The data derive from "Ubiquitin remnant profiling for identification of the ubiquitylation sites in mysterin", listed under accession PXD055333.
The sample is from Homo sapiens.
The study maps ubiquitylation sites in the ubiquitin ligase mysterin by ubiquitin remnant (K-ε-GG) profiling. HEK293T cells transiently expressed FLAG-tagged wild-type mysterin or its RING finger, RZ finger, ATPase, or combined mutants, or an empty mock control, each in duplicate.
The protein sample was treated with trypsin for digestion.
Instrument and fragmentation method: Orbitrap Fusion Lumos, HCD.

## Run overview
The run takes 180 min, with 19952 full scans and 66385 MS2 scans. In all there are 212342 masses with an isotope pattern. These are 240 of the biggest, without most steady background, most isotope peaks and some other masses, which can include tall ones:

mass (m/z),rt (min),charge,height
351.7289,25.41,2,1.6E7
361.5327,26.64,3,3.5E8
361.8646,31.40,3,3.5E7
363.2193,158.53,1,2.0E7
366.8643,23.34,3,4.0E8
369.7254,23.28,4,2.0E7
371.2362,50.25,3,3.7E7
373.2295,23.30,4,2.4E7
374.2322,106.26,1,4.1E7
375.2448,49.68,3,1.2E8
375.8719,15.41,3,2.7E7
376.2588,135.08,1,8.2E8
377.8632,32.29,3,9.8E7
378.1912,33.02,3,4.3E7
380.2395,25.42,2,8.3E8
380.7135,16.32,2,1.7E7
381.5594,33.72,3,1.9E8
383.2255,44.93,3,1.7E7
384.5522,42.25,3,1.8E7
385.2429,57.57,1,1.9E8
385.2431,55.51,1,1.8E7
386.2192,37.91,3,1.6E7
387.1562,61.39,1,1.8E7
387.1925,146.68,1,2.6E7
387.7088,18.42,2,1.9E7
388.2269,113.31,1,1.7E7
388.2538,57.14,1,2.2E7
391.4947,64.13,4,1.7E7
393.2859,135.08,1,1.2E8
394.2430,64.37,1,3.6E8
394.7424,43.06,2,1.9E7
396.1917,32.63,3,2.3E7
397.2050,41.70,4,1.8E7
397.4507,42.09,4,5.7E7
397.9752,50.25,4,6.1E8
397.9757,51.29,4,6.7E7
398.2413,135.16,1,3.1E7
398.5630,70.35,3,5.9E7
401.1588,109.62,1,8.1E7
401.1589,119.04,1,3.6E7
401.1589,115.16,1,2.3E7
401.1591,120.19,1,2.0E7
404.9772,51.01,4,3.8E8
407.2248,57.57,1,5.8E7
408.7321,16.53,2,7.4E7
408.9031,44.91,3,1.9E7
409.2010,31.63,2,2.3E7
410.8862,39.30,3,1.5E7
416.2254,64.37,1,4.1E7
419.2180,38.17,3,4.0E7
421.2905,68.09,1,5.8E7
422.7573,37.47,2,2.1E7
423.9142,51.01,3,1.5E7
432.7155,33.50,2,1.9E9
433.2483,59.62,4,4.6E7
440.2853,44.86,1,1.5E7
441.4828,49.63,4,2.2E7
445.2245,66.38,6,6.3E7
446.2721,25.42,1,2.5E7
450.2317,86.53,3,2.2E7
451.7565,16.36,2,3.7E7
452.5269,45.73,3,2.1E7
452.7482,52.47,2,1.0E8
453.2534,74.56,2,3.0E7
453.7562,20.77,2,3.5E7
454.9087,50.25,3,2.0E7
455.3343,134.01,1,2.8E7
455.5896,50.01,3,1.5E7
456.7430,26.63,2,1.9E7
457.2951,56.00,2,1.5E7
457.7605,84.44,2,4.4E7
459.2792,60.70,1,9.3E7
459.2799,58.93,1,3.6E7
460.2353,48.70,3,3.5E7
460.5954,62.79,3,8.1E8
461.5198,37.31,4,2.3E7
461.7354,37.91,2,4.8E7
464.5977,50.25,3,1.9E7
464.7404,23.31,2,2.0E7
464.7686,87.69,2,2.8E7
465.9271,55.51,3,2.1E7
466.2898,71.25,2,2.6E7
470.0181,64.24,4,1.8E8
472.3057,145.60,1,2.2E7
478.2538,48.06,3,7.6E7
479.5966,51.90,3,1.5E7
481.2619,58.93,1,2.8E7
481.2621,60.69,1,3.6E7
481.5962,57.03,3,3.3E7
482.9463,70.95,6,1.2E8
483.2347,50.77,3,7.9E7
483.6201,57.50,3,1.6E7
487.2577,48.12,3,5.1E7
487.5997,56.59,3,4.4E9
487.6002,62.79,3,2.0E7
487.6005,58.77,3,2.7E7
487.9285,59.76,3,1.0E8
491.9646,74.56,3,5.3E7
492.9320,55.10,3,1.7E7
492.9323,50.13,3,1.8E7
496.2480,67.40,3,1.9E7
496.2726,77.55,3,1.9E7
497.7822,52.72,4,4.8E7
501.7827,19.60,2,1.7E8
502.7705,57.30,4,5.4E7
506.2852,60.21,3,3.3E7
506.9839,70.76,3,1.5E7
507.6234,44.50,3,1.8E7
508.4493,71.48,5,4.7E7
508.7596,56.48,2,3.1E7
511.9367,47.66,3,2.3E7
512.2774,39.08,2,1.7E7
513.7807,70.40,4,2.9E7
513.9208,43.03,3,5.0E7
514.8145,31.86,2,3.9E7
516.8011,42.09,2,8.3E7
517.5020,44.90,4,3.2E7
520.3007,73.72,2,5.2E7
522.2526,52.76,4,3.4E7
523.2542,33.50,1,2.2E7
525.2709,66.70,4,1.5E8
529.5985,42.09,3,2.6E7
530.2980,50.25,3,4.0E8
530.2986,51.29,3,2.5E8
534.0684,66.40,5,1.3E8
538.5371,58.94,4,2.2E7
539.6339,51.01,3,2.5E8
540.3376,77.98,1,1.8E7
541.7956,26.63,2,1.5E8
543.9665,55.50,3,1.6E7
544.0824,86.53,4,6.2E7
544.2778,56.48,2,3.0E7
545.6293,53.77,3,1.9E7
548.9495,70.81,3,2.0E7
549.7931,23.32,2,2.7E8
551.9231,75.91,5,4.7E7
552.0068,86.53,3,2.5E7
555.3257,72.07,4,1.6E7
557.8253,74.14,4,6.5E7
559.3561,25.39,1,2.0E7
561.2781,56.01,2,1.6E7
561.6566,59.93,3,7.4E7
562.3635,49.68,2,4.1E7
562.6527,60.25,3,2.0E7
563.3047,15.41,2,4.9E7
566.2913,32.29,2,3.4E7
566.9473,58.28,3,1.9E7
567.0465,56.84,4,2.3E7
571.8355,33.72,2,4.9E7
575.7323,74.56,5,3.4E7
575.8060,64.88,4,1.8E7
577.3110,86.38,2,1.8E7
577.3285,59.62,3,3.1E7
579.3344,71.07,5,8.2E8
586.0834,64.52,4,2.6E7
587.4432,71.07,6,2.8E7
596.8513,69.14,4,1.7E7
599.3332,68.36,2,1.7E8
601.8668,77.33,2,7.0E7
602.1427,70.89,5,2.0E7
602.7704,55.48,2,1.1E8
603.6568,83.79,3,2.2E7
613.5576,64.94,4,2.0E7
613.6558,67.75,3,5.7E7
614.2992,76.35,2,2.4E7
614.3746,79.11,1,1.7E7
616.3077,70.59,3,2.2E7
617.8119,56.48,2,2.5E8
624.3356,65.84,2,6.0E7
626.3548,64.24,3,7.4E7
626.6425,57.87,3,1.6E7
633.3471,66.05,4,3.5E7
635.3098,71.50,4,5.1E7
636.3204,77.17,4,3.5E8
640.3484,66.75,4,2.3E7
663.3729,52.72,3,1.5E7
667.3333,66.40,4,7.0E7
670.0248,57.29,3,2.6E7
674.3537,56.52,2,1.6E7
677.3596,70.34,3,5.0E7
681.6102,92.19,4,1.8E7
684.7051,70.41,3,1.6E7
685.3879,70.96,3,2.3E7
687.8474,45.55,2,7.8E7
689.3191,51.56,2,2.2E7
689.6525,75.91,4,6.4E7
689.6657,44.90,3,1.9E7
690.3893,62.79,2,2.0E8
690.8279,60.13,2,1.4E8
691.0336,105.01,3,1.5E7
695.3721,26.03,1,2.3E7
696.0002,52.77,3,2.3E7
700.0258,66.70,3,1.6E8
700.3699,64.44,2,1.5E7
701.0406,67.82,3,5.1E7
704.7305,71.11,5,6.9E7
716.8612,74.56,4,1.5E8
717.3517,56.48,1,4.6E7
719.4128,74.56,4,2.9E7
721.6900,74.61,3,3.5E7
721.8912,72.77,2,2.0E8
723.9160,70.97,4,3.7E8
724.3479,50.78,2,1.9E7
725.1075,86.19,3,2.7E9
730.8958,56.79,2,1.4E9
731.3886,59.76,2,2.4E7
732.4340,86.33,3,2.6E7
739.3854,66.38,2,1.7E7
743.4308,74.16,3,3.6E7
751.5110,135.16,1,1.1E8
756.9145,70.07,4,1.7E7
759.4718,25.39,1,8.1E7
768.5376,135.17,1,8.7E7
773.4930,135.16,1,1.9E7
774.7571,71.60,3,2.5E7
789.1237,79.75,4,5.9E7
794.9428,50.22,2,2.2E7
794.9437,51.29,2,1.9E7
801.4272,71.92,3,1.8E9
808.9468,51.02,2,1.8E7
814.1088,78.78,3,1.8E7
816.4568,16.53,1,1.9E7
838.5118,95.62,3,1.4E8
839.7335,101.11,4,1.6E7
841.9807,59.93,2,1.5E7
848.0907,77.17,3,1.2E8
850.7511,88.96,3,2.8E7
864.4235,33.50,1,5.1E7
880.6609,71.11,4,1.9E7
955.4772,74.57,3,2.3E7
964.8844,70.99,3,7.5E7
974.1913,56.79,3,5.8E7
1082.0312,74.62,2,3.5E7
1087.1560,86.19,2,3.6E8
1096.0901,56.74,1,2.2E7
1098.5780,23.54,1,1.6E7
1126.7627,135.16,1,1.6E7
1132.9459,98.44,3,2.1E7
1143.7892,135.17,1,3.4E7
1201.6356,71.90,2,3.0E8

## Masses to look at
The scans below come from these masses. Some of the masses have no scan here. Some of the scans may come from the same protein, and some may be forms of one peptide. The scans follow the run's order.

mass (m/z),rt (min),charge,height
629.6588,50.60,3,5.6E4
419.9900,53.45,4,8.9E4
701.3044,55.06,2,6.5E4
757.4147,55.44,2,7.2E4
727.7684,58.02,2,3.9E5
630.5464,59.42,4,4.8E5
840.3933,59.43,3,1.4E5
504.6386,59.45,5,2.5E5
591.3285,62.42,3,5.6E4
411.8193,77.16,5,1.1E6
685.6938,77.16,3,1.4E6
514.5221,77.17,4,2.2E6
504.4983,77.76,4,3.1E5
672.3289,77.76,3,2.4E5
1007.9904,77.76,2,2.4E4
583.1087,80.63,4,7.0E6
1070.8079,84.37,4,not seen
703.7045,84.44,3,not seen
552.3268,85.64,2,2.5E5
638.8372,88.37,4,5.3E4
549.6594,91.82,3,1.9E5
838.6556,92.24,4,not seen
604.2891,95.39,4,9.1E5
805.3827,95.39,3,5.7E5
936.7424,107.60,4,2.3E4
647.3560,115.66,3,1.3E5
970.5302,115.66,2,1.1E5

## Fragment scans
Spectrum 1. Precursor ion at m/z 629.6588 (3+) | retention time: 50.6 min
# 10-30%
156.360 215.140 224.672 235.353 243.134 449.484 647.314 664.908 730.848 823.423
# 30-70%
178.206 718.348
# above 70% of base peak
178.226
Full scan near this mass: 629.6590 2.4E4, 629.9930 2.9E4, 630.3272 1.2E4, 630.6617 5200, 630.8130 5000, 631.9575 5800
Possible sequences: {"LEALK[GG]EGGGSLAEYHAK": "90%"}
Source protein: Apolipoprotein A-I (APOA1, P15497, Bos taurus), a common contaminant
Ions assigned: 647.314 = y5+; 718.348 = y6+; 730.848 = y13++; 243.134 = b2+; 215.140 = a2+

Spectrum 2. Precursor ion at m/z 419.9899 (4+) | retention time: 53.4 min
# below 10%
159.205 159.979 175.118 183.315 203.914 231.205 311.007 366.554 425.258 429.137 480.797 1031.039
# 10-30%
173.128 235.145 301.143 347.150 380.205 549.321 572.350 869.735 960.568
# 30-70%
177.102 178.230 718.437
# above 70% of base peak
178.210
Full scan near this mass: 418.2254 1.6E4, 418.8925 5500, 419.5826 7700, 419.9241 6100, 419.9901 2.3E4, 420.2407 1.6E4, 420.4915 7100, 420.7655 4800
Possible sequences: {"GFIYVHK[GG]PPVHIR": "90%"}
Source protein: FACT complex subunit SSRP1 (SSRP1, Q08945)
Ions assigned: 175.118 = y1+; 425.258 = y3+; 718.437 = y6+; 960.568 = y7+; 480.797 = y7++; 549.321 = y8++; 366.554 = y8+++; 177.102 = a2+

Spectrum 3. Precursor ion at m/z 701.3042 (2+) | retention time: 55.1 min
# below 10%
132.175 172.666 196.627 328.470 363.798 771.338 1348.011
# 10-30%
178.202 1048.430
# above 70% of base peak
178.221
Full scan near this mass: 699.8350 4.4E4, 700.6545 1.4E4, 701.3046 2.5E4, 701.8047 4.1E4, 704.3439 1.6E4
Possible sequences: {"[Gln->pyro-Glu]-QK[GG]GGYC[Carbamidomethyl]SWYR": "60%"}
Source protein: Metalloproteinase inhibitor 3 (TIMP3, P35625), if the peptide is right
Ions assigned: 771.338 = y5+; 1048.430 = y8+

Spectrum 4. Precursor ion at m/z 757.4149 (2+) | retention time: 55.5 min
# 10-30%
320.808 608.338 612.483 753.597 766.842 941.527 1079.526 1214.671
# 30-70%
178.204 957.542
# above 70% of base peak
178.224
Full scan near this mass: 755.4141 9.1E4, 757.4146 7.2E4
Possible sequences: {"ADLSGITK[GG]EQPLK": "55%", "ADLSGITKEQPLK[GG]": "5%"}
Too few site-determining ions to place the modification firmly.
Source protein: Alpha-1-antiproteinase (SERPINA1, P34955, Bos taurus), a common contaminant, if the peptide is right
Ions assigned, taking the likeliest candidate: 957.542 = y7+; 1214.671 = y10+

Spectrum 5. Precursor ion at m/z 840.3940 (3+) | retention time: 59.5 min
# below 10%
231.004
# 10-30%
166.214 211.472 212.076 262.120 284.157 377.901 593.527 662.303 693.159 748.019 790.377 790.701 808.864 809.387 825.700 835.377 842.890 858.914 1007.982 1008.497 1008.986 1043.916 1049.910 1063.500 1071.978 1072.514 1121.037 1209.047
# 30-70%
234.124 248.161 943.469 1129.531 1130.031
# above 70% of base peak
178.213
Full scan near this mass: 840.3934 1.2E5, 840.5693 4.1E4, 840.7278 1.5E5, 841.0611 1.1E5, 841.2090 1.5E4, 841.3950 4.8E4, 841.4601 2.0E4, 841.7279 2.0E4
Possible sequences: {"NFDQEGLVEHC[Carbamidomethyl]K[GG]LFHSTDTK": "85%"}
Source protein: E3 ubiquitin-protein ligase RNF114 (RNF114, Q9Y508)
Ions assigned: 248.161 = y2+; 943.469 = y15++; 1007.982 = y16++; 1129.531 = y18++; 262.120 = b2+; 842.890 = b13++; 1063.500 = y17-NH3++; 1121.037 = y18-NH3++; 234.124 = a2+; 1130.031 = y18++ isotope

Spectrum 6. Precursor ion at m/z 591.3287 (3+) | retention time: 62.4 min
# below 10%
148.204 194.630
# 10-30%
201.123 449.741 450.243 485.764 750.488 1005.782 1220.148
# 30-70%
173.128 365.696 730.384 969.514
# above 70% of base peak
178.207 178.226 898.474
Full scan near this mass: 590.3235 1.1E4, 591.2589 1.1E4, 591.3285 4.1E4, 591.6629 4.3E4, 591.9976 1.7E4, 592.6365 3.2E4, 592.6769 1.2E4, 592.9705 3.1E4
Possible sequences: {"SIVQLYVAPAPEK[GG]SR": "90%"}
Source protein: Proton-coupled folate transporter (SLC46A1, Q96NT5)
Ions assigned: 730.384 = y5+; 365.696 = y5++; 898.474 = y7+; 449.741 = y7++; 969.514 = y8+; 201.123 = b2+; 173.128 = a2+; 450.243 = y7++ isotope

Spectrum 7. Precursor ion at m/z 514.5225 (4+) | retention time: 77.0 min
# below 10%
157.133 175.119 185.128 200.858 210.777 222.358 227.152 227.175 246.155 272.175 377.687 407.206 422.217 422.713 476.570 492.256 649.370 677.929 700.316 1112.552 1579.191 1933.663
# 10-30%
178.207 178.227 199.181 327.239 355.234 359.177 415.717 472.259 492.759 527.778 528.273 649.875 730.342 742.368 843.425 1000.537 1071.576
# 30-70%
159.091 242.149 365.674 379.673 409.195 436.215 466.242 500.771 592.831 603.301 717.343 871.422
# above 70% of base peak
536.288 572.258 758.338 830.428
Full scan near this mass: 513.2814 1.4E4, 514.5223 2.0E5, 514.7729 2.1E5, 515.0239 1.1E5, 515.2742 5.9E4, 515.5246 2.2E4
Possible sequences: {"RHDYWLLAGIINHGYAR": "99%"}
Source protein: Chromodomain-helicase-DNA-binding protein 4 (CHD4, Q14839)
Ions assigned: 175.119 = y1+; 246.155 = y2+; 466.242 = y4+; 603.301 = y5+; 717.343 = y6+; 359.177 = y6++; 830.428 = y7+; 415.717 = y7++; 472.259 = y8++; 1000.537 = y9+; 500.771 = y9++; 1071.576 = y10+; 536.288 = y10++; 592.831 = y11++; 649.370 = y12++; 409.195 = b3+; 572.258 = b4+; 758.338 = b5+; 379.673 = b5++; 871.422 = b6+; 436.215 = b6++; 492.759 = b7++; 528.273 = b8++; 700.316 = y6-NH3+; 407.206 = y7-NH3++; 492.256 = y9-NH3++; 527.778 = y10-NH3++; 730.342 = a5+; 843.425 = a6+; 157.133 = LA-CO internal; 185.128 = LA internal; 199.181 = LL-CO internal; 227.175 = LL internal; 242.149 = LAG internal; 355.234 = LLAG internal; 422.217 = INHG internal; 159.091 = immonium W; 649.875 = y12++ isotope

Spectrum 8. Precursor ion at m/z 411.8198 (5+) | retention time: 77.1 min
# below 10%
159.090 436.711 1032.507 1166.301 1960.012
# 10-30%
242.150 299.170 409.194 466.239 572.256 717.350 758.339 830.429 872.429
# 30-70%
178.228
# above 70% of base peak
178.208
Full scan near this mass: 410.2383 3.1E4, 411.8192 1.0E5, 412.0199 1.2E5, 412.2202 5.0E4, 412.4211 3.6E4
Same neutral mass as scan 7, at another charge and at about the same time. The peaks in common include scan 7's b3+, b4+, b5+, y4+, y6+ and y7+.
Possible sequences: {"RHDYWLLAGIINHGYAR": "90%"}
Source protein: Chromodomain-helicase-DNA-binding protein 4 (CHD4, Q14839)
Ions assigned: 466.239 = y4+; 717.350 = y6+; 830.429 = y7+; 409.194 = b3+; 572.256 = b4+; 758.339 = b5+; 242.150 = LAG internal; 159.090 = immonium W

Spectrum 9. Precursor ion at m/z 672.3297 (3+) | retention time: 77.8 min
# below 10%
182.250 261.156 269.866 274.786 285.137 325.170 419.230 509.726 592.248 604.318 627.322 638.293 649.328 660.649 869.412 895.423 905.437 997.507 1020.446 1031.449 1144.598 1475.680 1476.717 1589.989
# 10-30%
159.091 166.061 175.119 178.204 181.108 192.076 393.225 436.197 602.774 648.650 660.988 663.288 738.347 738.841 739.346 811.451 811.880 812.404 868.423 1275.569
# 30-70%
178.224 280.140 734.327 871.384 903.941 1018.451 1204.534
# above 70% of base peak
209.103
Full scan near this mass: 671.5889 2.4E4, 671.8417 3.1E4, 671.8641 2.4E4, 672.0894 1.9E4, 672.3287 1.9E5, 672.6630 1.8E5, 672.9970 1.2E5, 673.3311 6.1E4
Possible sequences: {"AHALFSLAWFHAAC[Carbamidomethyl]QER": "99%"}
Source protein: Cytoplasmic dynein 2 heavy chain 1 (DYNC2H1, Q8NCM8)
Ions assigned: 175.119 = y1+; 592.248 = y4+; 663.288 = y5+; 734.327 = y6+; 871.384 = y7+; 436.197 = y7++; 1018.451 = y8+; 509.726 = y8++; 1204.534 = y9+; 602.774 = y9++; 1275.569 = y10+; 638.293 = y10++; 1475.680 = y12+; 738.347 = y12++; 811.880 = y13++; 868.423 = y14++; 903.941 = y15++; 648.650 = y16+++; 209.103 = b2+; 280.140 = b3+; 393.225 = b4+; 627.322 = b6+; 811.451 = b8+; 1144.598 = b10+; 895.423 = y15-NH3++; 181.108 = a2+; 285.137 = FH internal; 419.230 = ALFS internal; 159.091 = immonium W

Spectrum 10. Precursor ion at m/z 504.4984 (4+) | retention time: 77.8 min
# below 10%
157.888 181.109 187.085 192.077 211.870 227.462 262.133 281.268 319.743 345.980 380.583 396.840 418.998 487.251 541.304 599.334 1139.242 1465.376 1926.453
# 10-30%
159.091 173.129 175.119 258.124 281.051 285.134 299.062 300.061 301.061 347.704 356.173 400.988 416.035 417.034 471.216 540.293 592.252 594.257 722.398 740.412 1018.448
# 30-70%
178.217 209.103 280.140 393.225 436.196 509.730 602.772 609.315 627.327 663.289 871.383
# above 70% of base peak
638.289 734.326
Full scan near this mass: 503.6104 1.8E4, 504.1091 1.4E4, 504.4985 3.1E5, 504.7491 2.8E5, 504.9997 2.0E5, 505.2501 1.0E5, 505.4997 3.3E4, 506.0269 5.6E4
The same neutral mass as scan 9, in a different charge state and at about the same time. Recurring here: that scan's y5+, y6+, y7+, y7++, y8+, y8++, y9++ and y10++.
Possible sequences: {"AHALFSLAWFHAAC[Carbamidomethyl]QER": "99%"}
Source protein: Cytoplasmic dynein 2 heavy chain 1 (DYNC2H1, Q8NCM8)
Ions assigned: 175.119 = y1+; 592.252 = y4+; 663.289 = y5+; 734.326 = y6+; 871.383 = y7+; 436.196 = y7++; 1018.448 = y8+; 509.730 = y8++; 602.772 = y9++; 638.289 = y10++; 209.103 = b2+; 280.140 = b3+; 393.225 = b4+; 540.293 = b5+; 627.327 = b6+; 740.412 = b7+; 594.257 = y9-NH3++; 262.133 = b3-H2O+; 609.315 = b6-H2O+; 722.398 = b7-H2O+; 181.109 = a2+; 599.334 = a6+; 258.124 = AW internal; 285.134 = FH internal; 356.173 = FHA internal; 471.216 = WFH internal; 159.091 = immonium W

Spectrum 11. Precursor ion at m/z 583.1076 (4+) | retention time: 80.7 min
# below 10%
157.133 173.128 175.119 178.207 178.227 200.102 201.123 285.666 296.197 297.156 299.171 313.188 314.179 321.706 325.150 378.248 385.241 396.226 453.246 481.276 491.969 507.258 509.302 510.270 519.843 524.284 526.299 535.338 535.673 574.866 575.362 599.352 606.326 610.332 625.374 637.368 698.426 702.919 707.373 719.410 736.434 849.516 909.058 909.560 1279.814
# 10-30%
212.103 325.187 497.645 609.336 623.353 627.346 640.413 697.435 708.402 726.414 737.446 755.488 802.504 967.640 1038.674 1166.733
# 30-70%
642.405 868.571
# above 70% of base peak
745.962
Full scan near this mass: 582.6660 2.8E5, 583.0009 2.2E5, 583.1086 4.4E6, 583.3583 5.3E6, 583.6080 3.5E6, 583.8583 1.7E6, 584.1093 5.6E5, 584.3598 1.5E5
Possible sequences: no confident match

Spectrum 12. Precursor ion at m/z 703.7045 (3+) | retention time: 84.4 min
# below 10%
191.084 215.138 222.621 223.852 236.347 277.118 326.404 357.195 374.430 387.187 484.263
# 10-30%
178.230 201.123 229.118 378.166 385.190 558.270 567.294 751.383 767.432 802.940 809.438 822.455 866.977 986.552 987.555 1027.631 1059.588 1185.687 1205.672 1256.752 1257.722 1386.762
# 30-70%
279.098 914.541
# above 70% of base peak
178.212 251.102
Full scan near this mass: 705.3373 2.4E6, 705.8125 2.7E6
Possible sequences: {"DYVAQFEASALGK[GG]QLNLK": "55%", "DYVAQFEASALGKQLNLK[GG]": "35%"}
Too few site-determining ions to place the modification firmly.
Source protein: Apolipoprotein A-I (APOA1, P15497, Bos taurus), a common contaminant
Ions assigned, taking the likeliest candidate: 914.541 = y7+; 1027.631 = y8+; 1185.687 = y10+; 1256.752 = y11+; 279.098 = b2+; 378.166 = b3+; 822.455 = y14-NH3++; 251.102 = a2+

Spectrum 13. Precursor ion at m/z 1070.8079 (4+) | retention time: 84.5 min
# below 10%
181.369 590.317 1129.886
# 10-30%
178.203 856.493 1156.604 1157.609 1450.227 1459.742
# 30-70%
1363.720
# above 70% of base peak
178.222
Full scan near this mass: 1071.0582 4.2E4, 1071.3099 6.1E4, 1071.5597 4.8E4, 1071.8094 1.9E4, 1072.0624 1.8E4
Possible sequences: {"LSAVLHQHKEWIVIGQVDMEALVEK[GG]HLFTVHDWEK as its M+1 isotope": "40%", "LSAVLHQHKEWIVIGQVDMEALVEKHLFTVHDWEK[GG] as its M+1 isotope": "10%", "LSAVLHQHK[GG]EWIVIGQVDMEALVEKHLFTVHDWEK as its M+1 isotope": "5%"}
Too few site-determining ions to place the modification firmly.
Source protein: Cytoplasmic dynein 2 heavy chain 1 (DYNC2H1, Q8NCM8), if the peptide is right
Ions assigned, taking the likeliest candidate: 856.493 = b15++; 1157.609 = b20++; 1363.720 = b24++

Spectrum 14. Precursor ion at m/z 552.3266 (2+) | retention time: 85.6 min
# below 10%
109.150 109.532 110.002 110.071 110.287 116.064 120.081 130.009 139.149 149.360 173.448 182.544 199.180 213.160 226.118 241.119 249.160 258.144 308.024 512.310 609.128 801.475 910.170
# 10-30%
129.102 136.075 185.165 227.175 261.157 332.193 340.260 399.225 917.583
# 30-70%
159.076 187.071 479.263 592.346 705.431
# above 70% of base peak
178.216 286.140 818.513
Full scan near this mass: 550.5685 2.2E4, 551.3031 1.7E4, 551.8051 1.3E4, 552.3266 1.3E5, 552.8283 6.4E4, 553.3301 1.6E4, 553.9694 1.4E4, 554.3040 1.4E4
Possible sequences: {"DAVLLLFANK": "99%"}
Source protein: ADP-ribosylation factor 4 (ARF4, P18085)
Ions assigned: 261.157 = y2+; 332.193 = y3+; 479.263 = y4+; 592.346 = y5+; 705.431 = y6+; 818.513 = y7+; 917.583 = y8+; 187.071 = b2+; 286.140 = b3+; 399.225 = b4+; 512.310 = b5+; 129.102 = y1-H2O+; 159.076 = a2+; 258.144 = a3+; 185.165 = VL-CO internal; 199.180 = LL-CO internal; 213.160 = VL internal; 227.175 = LL internal; 340.260 = LLL internal; 120.081 = immonium F

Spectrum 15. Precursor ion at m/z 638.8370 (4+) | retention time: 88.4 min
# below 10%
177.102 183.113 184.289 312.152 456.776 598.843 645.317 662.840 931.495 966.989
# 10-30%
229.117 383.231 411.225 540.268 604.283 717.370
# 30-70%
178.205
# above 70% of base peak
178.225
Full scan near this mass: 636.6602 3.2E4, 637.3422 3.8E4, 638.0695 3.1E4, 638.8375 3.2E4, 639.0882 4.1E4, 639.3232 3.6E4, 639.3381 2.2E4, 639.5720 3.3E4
Possible sequences: {"EGHSK[GG]GPFLVSAPLSTIINWER": "60%"}
Source protein: Chromodomain-helicase-DNA-binding protein 4 (CHD4, Q14839), if the peptide is right
Ions assigned: 604.283 = y4+; 717.370 = y5+; 931.495 = y7+; 662.840 = b12++

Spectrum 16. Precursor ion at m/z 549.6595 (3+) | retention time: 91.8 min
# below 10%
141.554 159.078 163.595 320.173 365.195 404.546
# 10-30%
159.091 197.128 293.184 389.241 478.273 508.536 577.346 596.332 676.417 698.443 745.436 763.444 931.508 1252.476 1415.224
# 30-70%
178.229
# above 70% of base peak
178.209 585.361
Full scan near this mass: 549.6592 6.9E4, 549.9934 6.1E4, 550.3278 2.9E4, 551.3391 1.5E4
Possible sequences: {"NLHLVVSWLPVLEK": "99%"}
Source protein: Cytoplasmic dynein 2 heavy chain 1 (DYNC2H1, Q8NCM8)
Ions assigned: 389.241 = y3+; 585.361 = y5+; 293.184 = y5++; 698.443 = y6+; 365.195 = b3+; 478.273 = b4+; 577.346 = b5+; 676.417 = b6+; 763.444 = b7+; 745.436 = b7-H2O+; 931.508 = b8-H2O+; 197.128 = PV internal; 159.091 = immonium W

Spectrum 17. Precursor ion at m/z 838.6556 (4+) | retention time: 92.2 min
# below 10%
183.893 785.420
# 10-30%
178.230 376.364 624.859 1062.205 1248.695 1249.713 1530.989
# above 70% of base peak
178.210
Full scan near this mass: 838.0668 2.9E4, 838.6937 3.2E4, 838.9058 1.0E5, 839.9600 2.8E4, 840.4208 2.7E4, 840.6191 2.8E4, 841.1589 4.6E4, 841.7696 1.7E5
Possible sequences: {"[Gln->pyro-Glu]-QAKFFFDALGMEGDFNASSGWLTRFK[GG]QR": "50%", "[Gln->pyro-Glu]-QAK[GG]FFFDALGMEGDFNASSGWLTRFKQR": "5%"}
Too few site-determining ions to place the modification firmly.
Source protein: Tigger transposable element-derived protein 2 (TIGD2, Q4W5G0), if the peptide is right
Ions assigned, taking the likeliest candidate: 1248.695 = y8+; 624.859 = y8++

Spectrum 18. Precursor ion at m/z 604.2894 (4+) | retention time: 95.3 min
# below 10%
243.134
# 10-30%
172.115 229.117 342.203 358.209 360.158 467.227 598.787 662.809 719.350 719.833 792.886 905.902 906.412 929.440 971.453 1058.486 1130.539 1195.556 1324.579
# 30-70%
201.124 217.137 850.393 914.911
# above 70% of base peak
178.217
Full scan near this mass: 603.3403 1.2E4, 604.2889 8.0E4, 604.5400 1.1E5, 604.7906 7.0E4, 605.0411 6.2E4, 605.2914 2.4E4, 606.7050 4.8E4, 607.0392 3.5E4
Possible sequences: {"MLDLLEDFLEHEGYK[GG]YER": "99%"}
Source protein: Chromodomain-helicase-DNA-binding protein 4 (CHD4, Q14839)
Ions assigned: 467.227 = y3+; 929.440 = y6+; 1058.486 = y7+; 1195.556 = y8+; 1324.579 = y9+; 662.809 = y9++; 719.350 = y10++; 792.886 = y11++; 850.393 = y12++; 914.911 = y13++; 971.453 = y14++; 360.158 = b3+; 905.902 = y13-H2O++; 906.412 = y13-NH3++; 217.137 = a2+; 201.124 = LD-CO internal; 229.117 = LD internal; 243.134 = LE internal; 342.203 = LDL internal

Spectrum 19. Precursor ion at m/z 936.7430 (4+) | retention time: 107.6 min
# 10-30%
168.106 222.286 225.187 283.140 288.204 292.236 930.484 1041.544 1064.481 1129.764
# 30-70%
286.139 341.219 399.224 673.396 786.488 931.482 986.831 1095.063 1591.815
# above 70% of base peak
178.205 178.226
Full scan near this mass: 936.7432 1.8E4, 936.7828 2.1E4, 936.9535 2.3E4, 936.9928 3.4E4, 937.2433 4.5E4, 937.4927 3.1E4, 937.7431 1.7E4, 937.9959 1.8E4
Possible sequences: {"DAVLLLFANK[GG]QDLPNAMAISEMTDK[GG]LGLQSLR": "35%"}
Source protein: ADP-ribosylation factor 4 (ARF4, P18085), if the peptide is right
Ions assigned: 288.204 = y2+; 673.396 = y6+; 786.488 = y7+; 1591.815 = y13+; 1095.063 = y19++; 286.139 = b3+; 399.224 = b4+; 986.831 = b25+++; 283.140 = PNA internal

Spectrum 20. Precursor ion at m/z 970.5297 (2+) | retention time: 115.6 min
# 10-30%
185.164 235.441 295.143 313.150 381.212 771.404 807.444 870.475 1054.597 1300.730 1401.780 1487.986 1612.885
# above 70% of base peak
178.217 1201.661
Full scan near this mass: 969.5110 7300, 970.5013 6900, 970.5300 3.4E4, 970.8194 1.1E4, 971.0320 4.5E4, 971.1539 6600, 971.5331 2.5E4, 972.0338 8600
Possible sequences: {"VLDPNTVFALVNYISFK": "99%"}
Source protein: Alpha-1-antiproteinase (SERPINA1, P34955, Bos taurus), a common contaminant
Ions assigned: 381.212 = y3+; 771.404 = y6+; 870.475 = y7+; 1054.597 = y9+; 1201.661 = y10+; 1300.730 = y11+; 1401.780 = y12+; 1612.885 = y14+; 185.164 = a2+; 295.143 = PNT-H2O internal; 313.150 = PNT internal

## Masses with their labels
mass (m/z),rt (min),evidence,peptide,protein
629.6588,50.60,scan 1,LEALK[GG]EGGGSLAEYHAK,"APOA1 of Bos taurus, a contaminant"
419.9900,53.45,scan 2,GFIYVHK[GG]PPVHIR,SSRP1
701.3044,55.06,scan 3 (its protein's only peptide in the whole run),[Gln->pyro-Glu]-QK[GG]GGYC[Carbamidomethyl]SWYR (uncertain),"TIMP3, if the peptide is right (rests on one peptide)"
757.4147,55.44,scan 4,ADLSGITK[GG]EQPLK (uncertain),"SERPINA1 of Bos taurus, a contaminant, if the peptide is right"
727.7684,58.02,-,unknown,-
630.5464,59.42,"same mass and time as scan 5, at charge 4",NFDQEGLVEHC[Carbamidomethyl]K[GG]LFHSTDTK,RNF114
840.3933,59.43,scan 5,NFDQEGLVEHC[Carbamidomethyl]K[GG]LFHSTDTK,RNF114
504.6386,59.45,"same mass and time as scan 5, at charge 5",NFDQEGLVEHC[Carbamidomethyl]K[GG]LFHSTDTK,RNF114
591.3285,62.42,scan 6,SIVQLYVAPAPEK[GG]SR,SLC46A1
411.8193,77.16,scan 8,RHDYWLLAGIINHGYAR,CHD4
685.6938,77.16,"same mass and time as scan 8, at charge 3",RHDYWLLAGIINHGYAR,CHD4
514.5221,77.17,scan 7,RHDYWLLAGIINHGYAR,CHD4
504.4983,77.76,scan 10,AHALFSLAWFHAAC[Carbamidomethyl]QER,DYNC2H1
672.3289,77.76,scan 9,AHALFSLAWFHAAC[Carbamidomethyl]QER,DYNC2H1
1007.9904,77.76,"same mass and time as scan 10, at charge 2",AHALFSLAWFHAAC[Carbamidomethyl]QER,DYNC2H1
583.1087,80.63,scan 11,unknown,-
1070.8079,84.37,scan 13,LSAVLHQHKEWIVIGQVDMEALVEK[GG]HLFTVHDWEK as its M+1 isotope (only a guess),"DYNC2H1, if the peptide is right"
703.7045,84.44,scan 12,DYVAQFEASALGK[GG]QLNLK (site uncertain),"APOA1 of Bos taurus, a contaminant"
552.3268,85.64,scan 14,DAVLLLFANK,ARF4
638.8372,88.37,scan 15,EGHSK[GG]GPFLVSAPLSTIINWER (uncertain),"CHD4, if the peptide is right"
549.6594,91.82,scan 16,NLHLVVSWLPVLEK,DYNC2H1
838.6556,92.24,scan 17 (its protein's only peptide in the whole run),[Gln->pyro-Glu]-QAKFFFDALGMEGDFNASSGWLTRFK[GG]QR (uncertain),"TIGD2, if the peptide is right (rests on one peptide)"
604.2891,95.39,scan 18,MLDLLEDFLEHEGYK[GG]YER,CHD4
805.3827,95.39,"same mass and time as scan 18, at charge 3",MLDLLEDFLEHEGYK[GG]YER,CHD4
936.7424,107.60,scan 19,DAVLLLFANK[GG]QDLPNAMAISEMTDK[GG]LGLQSLR (only a guess),"ARF4, if the peptide is right"
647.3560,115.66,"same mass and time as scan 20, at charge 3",VLDPNTVFALVNYISFK,"SERPINA1 of Bos taurus, a contaminant"
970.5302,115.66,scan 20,VLDPNTVFALVNYISFK,"SERPINA1 of Bos taurus, a contaminant"

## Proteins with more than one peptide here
- Scans 1 and 12: 2 peptides of Apolipoprotein A-I (APOA1, P15497, Bos taurus), a common contaminant. These scans cover residues 51-68 and 201-217 of its 265 residues.
- Scans 7, 8 and 18: 2 peptides of Chromodomain-helicase-DNA-binding protein 4 (CHD4, Q14839). These scans cover residues 1078-1095 and 1732-1748 of its 1912 residues. Scan 15 may belong here too.
- Scans 9, 10 and 16: 2 peptides of Cytoplasmic dynein 2 heavy chain 1 (DYNC2H1, Q8NCM8). These scans cover residues 3781-3794 and 3861-3877 of its 4307 residues. Scan 13 may belong here too.